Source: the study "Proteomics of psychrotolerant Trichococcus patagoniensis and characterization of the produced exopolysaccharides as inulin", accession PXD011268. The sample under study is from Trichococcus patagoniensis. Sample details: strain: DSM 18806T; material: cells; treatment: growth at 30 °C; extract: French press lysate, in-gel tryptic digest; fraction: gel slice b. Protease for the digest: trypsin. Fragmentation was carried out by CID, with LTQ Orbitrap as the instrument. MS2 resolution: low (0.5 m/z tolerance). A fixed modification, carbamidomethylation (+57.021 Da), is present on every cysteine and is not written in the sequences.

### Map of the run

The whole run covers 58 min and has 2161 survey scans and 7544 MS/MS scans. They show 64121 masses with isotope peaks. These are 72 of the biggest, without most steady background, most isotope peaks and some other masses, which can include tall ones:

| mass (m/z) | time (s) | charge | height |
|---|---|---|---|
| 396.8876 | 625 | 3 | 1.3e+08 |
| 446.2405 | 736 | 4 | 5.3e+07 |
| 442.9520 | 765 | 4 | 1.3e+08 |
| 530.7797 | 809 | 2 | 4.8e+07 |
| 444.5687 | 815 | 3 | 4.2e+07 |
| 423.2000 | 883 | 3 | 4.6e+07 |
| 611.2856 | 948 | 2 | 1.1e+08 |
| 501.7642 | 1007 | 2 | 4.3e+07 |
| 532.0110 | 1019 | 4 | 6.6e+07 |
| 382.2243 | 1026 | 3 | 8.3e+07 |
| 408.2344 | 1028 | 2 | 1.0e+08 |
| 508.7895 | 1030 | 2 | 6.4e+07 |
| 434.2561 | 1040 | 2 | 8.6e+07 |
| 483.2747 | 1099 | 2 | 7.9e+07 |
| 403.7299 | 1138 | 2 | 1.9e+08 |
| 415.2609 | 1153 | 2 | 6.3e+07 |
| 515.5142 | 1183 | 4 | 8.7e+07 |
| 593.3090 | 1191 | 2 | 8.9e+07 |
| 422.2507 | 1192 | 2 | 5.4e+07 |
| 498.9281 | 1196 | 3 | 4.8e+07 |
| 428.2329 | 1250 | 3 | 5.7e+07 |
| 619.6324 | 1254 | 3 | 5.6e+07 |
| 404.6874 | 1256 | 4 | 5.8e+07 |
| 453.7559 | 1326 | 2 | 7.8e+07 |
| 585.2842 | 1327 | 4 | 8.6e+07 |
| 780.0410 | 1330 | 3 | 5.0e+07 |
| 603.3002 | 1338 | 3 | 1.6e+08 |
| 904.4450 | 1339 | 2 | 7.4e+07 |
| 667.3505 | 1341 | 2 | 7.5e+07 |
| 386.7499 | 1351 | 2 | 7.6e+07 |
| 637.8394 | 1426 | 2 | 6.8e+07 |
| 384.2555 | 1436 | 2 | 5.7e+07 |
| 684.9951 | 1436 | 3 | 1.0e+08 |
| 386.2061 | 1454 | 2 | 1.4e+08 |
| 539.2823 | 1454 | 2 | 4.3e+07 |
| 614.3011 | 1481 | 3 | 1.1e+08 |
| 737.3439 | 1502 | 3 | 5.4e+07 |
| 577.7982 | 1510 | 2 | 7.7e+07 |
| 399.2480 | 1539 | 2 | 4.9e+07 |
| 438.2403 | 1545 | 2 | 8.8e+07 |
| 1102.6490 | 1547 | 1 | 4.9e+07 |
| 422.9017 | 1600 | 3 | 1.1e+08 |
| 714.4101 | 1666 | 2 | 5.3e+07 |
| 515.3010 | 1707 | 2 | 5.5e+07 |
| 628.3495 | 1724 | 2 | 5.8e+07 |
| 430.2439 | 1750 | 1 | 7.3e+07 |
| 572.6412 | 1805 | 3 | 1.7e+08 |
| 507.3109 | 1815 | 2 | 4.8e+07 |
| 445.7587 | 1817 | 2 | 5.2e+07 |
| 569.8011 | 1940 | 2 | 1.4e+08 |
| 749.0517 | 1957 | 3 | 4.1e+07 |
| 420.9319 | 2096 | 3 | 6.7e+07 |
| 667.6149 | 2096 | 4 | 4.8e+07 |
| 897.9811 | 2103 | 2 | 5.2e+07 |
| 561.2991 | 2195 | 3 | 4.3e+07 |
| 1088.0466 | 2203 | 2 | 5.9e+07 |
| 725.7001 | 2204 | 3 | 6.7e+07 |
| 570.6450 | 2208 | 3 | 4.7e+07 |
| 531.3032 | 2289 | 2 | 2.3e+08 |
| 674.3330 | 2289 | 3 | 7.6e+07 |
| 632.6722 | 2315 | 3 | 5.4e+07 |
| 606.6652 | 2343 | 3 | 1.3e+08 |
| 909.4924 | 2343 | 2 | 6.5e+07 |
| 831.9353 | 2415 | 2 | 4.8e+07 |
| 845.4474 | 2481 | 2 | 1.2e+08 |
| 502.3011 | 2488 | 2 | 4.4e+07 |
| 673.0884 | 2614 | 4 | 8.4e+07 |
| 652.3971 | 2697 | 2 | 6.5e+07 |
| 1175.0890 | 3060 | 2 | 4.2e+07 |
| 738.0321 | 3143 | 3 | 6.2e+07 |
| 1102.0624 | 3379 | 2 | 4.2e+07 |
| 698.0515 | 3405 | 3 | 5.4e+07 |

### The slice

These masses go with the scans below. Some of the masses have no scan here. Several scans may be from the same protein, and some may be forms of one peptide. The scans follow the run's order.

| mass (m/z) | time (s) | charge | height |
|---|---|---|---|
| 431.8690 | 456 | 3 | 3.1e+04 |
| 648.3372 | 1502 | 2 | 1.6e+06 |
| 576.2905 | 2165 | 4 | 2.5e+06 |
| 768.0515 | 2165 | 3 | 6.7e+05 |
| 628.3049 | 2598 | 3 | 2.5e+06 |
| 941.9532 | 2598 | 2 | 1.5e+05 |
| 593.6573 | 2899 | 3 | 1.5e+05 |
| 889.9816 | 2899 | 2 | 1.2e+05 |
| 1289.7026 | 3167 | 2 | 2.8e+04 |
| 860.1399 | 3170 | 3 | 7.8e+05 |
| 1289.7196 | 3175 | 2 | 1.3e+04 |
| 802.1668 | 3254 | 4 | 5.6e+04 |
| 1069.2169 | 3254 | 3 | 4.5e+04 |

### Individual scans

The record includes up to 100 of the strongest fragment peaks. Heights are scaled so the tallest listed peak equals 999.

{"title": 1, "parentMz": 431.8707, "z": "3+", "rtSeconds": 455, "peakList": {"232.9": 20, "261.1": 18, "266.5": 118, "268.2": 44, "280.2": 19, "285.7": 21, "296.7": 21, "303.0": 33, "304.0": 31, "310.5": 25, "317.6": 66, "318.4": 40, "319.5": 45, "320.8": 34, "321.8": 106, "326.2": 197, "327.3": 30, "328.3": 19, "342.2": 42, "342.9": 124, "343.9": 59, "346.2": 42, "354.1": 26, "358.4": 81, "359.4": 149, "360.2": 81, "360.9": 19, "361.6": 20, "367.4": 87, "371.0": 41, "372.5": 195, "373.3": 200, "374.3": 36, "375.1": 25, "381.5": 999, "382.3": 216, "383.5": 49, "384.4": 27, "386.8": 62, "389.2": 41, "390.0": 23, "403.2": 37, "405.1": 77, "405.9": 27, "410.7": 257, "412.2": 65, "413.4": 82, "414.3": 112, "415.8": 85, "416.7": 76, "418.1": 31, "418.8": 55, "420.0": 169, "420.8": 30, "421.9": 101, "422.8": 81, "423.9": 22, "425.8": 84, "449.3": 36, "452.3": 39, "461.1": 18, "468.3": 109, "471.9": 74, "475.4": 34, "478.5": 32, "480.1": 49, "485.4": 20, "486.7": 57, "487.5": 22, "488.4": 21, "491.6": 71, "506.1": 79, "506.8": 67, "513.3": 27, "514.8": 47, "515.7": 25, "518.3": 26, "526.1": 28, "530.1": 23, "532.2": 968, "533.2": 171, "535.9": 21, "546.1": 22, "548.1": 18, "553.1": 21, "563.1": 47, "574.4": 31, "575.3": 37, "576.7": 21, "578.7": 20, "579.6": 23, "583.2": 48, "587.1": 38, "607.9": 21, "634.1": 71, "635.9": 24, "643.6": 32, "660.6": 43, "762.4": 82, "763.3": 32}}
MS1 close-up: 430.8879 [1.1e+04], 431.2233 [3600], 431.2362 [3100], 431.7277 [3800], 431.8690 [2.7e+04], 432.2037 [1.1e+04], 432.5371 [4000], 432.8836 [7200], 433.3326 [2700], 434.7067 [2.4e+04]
Top hit: AGHHCAQPLM[Oxidation]R - confident
Protein: cysteine desulfurase (C8U37_1128, A0A2T5IIS8)
Peak annotations:
* 381.5 = b7++
* 403.2 = b4
* 532.2 = y4
* 533.2 = y4 iso1
* 762.4 = b7
* 763.3 = b7 iso1

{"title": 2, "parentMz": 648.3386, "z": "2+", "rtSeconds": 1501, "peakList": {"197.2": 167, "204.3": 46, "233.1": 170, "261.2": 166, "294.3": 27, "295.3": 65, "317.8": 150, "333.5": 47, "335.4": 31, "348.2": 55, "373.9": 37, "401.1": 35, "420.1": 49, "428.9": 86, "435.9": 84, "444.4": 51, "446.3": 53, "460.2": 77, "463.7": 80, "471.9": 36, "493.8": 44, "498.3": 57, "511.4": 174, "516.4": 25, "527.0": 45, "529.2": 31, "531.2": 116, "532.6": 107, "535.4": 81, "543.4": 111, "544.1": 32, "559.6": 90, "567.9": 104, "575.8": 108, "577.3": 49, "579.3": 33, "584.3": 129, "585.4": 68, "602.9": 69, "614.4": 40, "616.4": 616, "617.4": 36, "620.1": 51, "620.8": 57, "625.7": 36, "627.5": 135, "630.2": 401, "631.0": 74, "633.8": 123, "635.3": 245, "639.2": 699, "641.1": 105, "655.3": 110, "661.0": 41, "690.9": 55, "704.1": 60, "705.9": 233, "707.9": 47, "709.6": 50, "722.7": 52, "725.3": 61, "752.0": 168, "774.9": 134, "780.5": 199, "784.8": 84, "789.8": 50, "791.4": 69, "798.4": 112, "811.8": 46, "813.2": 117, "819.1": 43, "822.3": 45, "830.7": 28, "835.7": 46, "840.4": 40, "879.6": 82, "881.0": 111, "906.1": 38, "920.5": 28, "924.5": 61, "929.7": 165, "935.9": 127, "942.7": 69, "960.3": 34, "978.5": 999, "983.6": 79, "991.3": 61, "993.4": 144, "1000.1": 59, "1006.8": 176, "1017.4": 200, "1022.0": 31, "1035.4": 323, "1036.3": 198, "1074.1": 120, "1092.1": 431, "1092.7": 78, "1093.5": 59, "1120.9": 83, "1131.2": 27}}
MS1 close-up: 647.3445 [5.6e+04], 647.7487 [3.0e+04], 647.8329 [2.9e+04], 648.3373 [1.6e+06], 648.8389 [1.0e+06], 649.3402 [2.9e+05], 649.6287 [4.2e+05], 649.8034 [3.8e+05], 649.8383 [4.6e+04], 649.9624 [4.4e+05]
Top hit: M[Oxidation]LGPTGSGVLYGK - confident
Protein: cysteine desulfurase (C8U37_1128, A0A2T5IIS8)
Peak annotations:
* 204.3 = y2
* 233.1 = a2
* 261.2 = b2
* 498.3 = b5-H2O
* 516.4 = b5
* 579.3 = y5
* 639.2 = precursor-H2O++
* 780.5 = y8
* 798.4 = b9-H2O
* 978.5 = y10
* 1035.4 = y11
* 1036.3 = y11 iso1
* 1092.7 = b11

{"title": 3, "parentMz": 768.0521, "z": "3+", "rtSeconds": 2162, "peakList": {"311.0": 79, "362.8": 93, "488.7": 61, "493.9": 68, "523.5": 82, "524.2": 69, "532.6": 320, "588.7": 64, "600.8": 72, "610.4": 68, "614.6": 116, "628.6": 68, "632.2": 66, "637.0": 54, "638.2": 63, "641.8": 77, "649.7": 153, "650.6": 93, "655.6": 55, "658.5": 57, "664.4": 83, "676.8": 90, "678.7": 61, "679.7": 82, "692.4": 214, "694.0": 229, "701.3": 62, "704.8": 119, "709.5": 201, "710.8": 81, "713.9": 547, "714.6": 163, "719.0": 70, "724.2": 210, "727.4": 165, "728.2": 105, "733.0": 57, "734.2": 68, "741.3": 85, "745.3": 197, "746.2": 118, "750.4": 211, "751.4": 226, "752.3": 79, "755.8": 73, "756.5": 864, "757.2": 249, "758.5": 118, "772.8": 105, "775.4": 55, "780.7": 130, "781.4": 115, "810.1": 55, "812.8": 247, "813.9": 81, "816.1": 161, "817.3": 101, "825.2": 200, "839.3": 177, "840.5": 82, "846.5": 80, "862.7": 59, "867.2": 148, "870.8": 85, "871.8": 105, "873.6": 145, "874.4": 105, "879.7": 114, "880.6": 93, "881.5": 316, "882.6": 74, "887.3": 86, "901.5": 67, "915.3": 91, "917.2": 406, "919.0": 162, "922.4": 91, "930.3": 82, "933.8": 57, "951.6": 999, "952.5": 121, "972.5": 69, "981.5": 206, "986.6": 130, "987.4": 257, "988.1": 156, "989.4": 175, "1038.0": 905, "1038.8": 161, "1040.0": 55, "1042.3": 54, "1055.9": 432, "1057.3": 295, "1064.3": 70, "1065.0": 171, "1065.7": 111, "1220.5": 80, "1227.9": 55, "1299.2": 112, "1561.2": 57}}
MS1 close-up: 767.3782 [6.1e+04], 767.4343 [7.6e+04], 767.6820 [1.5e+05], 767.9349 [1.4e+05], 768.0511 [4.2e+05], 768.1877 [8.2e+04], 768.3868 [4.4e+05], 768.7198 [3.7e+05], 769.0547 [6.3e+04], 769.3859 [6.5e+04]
Top hit: QVLEAIQHYYAFDNANIHR - confident
Protein: cysteine desulfurase (C8U37_1128, A0A2T5IIS8)
Peak annotations:
* 362.8 = y6++
* 524.2 = b5-NH3
* 532.6 = b9-H2O++
* 610.4 = y5
* 649.7 = b11-H2O++
* 692.4 = y11++ or y17+++
* 724.2 = y6
* 825.2 = y13++
* 839.3 = y7
* 840.5 = y7 iso1
* 881.5 = y14++
* 901.5 = b8-H2O
* 917.2 = y15++
* 930.3 = b16-H2O++
* 981.5 = y16++
* 1038.0 = y17++
* 1055.9 = b18-NH3++ or b18-H2O++
* 1057.3 = y9
* 1220.5 = y10

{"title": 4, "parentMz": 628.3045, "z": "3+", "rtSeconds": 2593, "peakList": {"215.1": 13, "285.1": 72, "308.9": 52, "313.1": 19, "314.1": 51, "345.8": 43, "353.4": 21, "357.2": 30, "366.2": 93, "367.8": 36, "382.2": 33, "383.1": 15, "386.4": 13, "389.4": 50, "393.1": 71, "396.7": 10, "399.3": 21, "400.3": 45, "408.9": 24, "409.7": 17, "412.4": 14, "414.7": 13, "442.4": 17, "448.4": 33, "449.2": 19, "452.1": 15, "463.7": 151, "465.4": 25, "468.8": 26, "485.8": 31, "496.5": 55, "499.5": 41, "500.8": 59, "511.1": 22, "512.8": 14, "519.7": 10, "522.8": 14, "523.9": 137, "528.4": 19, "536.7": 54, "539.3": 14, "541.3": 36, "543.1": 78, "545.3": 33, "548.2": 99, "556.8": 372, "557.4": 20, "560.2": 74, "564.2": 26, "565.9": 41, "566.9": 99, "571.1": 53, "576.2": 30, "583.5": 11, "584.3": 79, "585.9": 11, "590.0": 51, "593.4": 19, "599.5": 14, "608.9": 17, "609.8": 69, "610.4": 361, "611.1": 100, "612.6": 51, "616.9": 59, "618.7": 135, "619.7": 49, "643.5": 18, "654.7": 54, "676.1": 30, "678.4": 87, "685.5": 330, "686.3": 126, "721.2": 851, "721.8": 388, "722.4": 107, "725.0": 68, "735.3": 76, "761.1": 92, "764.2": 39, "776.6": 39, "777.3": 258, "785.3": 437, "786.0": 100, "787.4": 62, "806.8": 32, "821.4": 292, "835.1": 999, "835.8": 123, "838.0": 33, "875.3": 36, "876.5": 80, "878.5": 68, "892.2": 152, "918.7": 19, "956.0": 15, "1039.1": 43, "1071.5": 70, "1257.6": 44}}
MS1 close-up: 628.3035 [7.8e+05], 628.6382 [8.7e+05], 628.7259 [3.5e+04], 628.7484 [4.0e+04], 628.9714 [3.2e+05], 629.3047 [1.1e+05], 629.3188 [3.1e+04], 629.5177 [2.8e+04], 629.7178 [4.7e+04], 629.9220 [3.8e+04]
Top hit: VDVQALDADFYAFSGHK - confident
Protein: cysteine desulfurase (C8U37_1128, A0A2T5IIS8)
Peak annotations:
* 314.1 = b3
* 523.9 = y14+++
* 610.4 = b11-H2O++
* 685.5 = y12++
* 721.2 = y13++
* 785.3 = y14++
* 835.1 = y15++
* 892.2 = y16++
* 1071.5 = y9
* 1257.6 = y11

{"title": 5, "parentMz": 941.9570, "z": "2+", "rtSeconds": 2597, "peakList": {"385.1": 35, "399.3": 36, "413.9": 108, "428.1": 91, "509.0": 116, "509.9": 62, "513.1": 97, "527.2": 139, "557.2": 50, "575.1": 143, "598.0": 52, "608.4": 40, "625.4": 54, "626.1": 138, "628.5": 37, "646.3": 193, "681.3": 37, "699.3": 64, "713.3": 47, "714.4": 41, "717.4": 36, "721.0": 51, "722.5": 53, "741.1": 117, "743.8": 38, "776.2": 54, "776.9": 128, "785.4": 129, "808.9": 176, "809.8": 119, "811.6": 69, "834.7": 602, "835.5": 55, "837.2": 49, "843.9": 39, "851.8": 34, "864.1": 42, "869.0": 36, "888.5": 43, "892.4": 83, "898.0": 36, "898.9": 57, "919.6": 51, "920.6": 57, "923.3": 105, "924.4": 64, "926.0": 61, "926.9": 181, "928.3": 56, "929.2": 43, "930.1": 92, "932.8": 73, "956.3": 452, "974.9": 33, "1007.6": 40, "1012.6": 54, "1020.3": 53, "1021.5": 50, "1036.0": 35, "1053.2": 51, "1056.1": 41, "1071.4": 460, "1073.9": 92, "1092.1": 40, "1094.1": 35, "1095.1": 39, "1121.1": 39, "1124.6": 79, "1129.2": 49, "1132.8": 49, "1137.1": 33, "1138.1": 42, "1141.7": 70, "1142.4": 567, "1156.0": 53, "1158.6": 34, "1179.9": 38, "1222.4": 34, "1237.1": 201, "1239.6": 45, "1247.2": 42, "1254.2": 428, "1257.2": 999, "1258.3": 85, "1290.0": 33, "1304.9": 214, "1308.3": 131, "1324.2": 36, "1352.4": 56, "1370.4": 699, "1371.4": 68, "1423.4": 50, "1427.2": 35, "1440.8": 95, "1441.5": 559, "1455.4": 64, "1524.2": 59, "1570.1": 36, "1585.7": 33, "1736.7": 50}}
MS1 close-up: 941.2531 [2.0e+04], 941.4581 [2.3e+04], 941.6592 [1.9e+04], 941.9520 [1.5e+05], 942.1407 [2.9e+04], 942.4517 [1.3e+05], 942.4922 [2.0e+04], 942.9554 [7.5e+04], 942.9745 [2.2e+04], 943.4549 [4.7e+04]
Same neutral mass as scan 4, in a different charge state and at about the same time. The peaks in common include scan 4's y9, y11, y14++, y15++ and y16++.
Top hit: VDVQALDADFYAFSGHK - confident
Protein: cysteine desulfurase (C8U37_1128, A0A2T5IIS8)
Peak annotations:
* 413.9 = a4
* 428.1 = y4
* 513.1 = b5
* 527.2 = y9-H2O++
* 575.1 = y5
* 626.1 = b6
* 646.3 = y6
* 713.3 = a7
* 741.1 = b7
* 785.4 = y14++
* 808.9 = y7
* 809.8 = y7 iso1
* 834.7 = y15++
* 892.4 = y16++
* 956.3 = y8
* 1053.2 = y9-H2O
* 1071.4 = y9
* 1142.4 = y10
* 1257.2 = y11
* 1258.3 = y11 iso1
* 1308.3 = b12
* 1352.4 = y12-H2O
* 1370.4 = y12
* 1371.4 = y12 iso1
* 1423.4 = y13-H2O
* 1441.5 = y13
* 1455.4 = b13
* 1736.7 = b16

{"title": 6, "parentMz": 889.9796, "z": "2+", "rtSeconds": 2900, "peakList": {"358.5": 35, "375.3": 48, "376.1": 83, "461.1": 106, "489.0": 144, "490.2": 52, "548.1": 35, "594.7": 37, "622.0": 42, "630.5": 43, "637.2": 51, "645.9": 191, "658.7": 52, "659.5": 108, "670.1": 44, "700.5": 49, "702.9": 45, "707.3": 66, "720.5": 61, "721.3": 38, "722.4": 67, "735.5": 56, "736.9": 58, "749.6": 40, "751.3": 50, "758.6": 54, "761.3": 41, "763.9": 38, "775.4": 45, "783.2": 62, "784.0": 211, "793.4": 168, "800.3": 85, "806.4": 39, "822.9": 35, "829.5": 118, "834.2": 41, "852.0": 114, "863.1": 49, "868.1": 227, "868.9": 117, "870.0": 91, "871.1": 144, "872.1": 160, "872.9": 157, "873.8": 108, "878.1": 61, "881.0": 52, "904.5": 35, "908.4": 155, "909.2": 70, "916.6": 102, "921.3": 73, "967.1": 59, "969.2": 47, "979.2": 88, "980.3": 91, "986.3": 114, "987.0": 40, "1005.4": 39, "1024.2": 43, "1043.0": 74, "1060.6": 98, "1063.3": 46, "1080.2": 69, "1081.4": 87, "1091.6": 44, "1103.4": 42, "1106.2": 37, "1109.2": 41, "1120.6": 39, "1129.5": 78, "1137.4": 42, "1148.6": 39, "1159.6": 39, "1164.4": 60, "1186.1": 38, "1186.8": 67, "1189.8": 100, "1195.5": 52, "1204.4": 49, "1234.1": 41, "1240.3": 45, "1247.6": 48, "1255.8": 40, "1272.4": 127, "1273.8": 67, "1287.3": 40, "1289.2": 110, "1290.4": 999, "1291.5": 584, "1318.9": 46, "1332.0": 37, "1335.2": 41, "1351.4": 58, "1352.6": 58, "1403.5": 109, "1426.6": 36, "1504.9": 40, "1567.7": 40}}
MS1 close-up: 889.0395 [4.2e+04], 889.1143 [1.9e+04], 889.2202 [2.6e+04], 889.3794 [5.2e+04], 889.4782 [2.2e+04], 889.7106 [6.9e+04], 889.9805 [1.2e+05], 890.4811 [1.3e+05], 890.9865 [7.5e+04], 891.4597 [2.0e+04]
Top hit: LVYLPLTADGFVDVEK - confident
Protein: cysteine desulfurase (C8U37_1128, A0A2T5IIS8)
Peak annotations:
* 376.1 = b3
* 461.1 = a4
* 489.0 = b4
* 645.9 = y12++
* 784.0 = y14++
* 793.4 = y7
* 800.3 = b7
* 871.1 = b8
* 908.4 = y8
* 909.2 = y8 iso1
* 979.2 = y9
* 986.3 = b9
* 1063.3 = y10-NH3
* 1080.2 = y10
* 1272.4 = y12-H2O
* 1290.4 = y12
* 1291.5 = y12 iso1
* 1403.5 = y13

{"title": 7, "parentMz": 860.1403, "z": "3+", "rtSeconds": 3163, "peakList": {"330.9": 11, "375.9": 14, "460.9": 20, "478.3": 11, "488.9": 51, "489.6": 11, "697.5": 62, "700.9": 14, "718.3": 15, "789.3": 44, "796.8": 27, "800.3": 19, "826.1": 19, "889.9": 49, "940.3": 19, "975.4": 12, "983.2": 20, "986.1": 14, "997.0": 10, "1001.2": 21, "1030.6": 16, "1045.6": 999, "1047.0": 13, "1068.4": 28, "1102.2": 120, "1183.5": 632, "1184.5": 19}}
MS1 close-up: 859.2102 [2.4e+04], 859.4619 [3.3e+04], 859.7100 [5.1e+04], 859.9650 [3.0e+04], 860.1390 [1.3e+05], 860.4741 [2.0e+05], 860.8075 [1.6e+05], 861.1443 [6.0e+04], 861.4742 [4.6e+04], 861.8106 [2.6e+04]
Against scan 6, the neutral mass is about 799.45 Da heavier. Shared peaks include that scan's b4. Shifted by that mass, divided by the ion's charge: scan 6's y12++ to 1045.6 (y20++ here), y14++ to 1183.5 (y22++ here).
Top hit: LVYLPLTADGFVDVEKSAEVITAK - fairly confident
Protein: cysteine desulfurase (C8U37_1128, A0A2T5IIS8)
Peak annotations:
* 460.9 = a4
* 488.9 = b4
* 697.5 = y20+++
* 789.3 = y22+++
* 796.8 = y15++
* 889.9 = y17++
* 1045.6 = y20++
* 1102.2 = y21++
* 1183.5 = y22++

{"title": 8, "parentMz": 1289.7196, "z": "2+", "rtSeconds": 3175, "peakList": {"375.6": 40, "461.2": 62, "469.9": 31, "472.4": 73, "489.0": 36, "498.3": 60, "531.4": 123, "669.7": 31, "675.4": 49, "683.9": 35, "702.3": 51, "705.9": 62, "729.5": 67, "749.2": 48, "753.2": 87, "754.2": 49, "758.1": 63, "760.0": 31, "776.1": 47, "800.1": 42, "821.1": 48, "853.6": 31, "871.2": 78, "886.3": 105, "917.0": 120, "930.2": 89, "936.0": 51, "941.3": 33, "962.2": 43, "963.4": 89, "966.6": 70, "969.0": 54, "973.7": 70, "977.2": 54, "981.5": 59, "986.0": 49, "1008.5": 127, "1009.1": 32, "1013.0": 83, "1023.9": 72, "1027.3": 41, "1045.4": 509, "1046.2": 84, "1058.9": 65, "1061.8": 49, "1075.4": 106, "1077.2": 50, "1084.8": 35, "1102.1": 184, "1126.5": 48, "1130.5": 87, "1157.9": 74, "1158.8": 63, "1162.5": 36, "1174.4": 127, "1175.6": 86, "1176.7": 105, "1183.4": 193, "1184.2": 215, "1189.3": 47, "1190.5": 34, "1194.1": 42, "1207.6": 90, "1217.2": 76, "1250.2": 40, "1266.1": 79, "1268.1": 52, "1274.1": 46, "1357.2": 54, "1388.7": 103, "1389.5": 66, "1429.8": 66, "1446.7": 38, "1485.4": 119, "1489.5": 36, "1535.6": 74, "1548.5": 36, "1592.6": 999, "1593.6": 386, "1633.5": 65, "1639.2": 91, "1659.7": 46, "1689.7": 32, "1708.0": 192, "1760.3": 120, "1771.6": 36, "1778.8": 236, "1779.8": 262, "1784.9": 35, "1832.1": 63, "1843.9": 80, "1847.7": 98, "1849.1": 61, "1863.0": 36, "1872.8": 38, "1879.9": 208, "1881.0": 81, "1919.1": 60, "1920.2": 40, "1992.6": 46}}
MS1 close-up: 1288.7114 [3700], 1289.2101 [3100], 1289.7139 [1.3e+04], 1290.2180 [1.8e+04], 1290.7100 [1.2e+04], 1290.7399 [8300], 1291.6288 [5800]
Same neutral mass as scan 7, in a different charge state and at about the same time. The peaks in common include that scan's b4, y20++, y21++ and y22++.
Top hit: LVYLPLTADGFVDVEKSAEVITAK - fairly confident
Protein: cysteine desulfurase (C8U37_1128, A0A2T5IIS8)
Peak annotations:
* 461.2 = a4
* 489.0 = b4
* 531.4 = y5
* 853.6 = b8-H2O
* 871.2 = b8
* 1045.4 = y20++
* 1075.4 = y10
* 1102.1 = y21++
* 1130.5 = b21++
* 1162.5 = a11
* 1174.4 = y11
* 1175.6 = y11 iso1
* 1183.4 = y22++
* 1388.7 = y13
* 1389.5 = y13 iso1
* 1535.6 = y14
* 1592.6 = y15
* 1593.6 = y15 iso1
* 1689.7 = y16-H2O
* 1708.0 = y16
* 1778.8 = y17
* 1779.8 = y17 iso1
* 1847.7 = b17
* 1879.9 = y18
* 1881.0 = y18 iso1
* 1919.1 = b18
* 1920.2 = b18 iso1

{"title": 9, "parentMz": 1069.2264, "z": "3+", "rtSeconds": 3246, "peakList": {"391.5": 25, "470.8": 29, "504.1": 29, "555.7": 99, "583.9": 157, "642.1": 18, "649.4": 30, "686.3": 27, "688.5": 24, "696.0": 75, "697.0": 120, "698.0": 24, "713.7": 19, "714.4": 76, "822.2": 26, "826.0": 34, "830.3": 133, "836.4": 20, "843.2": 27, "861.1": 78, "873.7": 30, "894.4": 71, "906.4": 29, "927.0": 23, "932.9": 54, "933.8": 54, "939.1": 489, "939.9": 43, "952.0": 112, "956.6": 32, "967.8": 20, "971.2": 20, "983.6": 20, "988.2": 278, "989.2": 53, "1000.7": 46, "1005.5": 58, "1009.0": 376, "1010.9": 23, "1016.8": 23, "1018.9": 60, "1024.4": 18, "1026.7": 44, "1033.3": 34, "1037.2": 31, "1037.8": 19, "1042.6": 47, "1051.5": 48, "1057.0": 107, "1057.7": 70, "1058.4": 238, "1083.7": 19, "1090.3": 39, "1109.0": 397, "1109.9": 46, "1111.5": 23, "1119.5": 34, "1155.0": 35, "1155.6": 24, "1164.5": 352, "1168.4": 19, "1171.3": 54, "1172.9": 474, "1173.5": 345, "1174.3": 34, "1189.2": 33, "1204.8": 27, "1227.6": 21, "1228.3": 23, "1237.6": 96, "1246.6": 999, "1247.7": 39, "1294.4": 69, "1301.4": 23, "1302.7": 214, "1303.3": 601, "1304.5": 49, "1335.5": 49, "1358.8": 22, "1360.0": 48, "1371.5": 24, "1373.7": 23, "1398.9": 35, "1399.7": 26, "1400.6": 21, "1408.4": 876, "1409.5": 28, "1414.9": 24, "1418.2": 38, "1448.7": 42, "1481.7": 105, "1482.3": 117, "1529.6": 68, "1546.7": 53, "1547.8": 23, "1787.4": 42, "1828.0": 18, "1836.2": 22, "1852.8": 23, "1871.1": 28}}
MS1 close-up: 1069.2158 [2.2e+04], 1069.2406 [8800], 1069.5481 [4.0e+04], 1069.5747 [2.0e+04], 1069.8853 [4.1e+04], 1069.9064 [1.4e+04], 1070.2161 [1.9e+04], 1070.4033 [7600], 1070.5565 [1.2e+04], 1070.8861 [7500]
Top hit: QDFPILFQTVNDEPLIYLDNAATSQKPK - confident
Protein: cysteine desulfurase (C8U37_1128, A0A2T5IIS8)
Peak annotations:
* 697.0 = b6-NH3
* 698.0 = b6-NH3 iso1
* 714.4 = b6
* 830.3 = y8
* 843.2 = b7-H2O
* 894.4 = y16++
* 939.1 = y25+++
* 952.0 = y17++
* 988.2 = y26+++
* 1009.0 = y18++
* 1058.4 = y19++
* 1090.3 = b9
* 1109.0 = y20++
* 1172.9 = y21++
* 1237.6 = y22-H2O++
* 1246.6 = y22++
* 1302.7 = y23++
* 1335.5 = y12
* 1408.4 = y25++
* 1448.7 = y13
* 1481.7 = b26++ or y26++
* 1529.6 = b13-H2O

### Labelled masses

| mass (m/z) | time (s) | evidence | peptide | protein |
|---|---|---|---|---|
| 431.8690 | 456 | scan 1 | AGHHCAQPLM[Oxidation]R | cysteine desulfurase (A0A2T5IIS8) |
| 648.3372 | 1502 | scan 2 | M[Oxidation]LGPTGSGVLYGK | cysteine desulfurase (A0A2T5IIS8) |
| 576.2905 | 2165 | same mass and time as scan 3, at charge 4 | QVLEAIQHYYAFDNANIHR | cysteine desulfurase (A0A2T5IIS8) |
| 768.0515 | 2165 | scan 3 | QVLEAIQHYYAFDNANIHR | cysteine desulfurase (A0A2T5IIS8) |
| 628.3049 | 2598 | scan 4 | VDVQALDADFYAFSGHK | cysteine desulfurase (A0A2T5IIS8) |
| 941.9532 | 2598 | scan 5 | VDVQALDADFYAFSGHK | cysteine desulfurase (A0A2T5IIS8) |
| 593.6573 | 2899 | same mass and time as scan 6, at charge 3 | LVYLPLTADGFVDVEK | cysteine desulfurase (A0A2T5IIS8) |
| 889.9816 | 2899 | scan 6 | LVYLPLTADGFVDVEK | cysteine desulfurase (A0A2T5IIS8) |
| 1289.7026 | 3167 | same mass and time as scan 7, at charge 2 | LVYLPLTADGFVDVEKSAEVITAK | cysteine desulfurase (A0A2T5IIS8) |
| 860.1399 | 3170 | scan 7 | LVYLPLTADGFVDVEKSAEVITAK | cysteine desulfurase (A0A2T5IIS8) |
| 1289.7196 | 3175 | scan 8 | LVYLPLTADGFVDVEKSAEVITAK | cysteine desulfurase (A0A2T5IIS8) |
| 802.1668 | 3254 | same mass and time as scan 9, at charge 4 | QDFPILFQTVNDEPLIYLDNAATSQKPK | cysteine desulfurase (A0A2T5IIS8) |
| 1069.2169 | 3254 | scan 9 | QDFPILFQTVNDEPLIYLDNAATSQKPK | cysteine desulfurase (A0A2T5IIS8) |

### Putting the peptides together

- Scans 1, 2, 3, 4, 5, 6, 7, 8 and 9: 7 peptides of cysteine desulfurase (C8U37_1128, A0A2T5IIS8). These scans cover residues 9-55, 140-163, 209-238 and 361-371 of its 411 residues.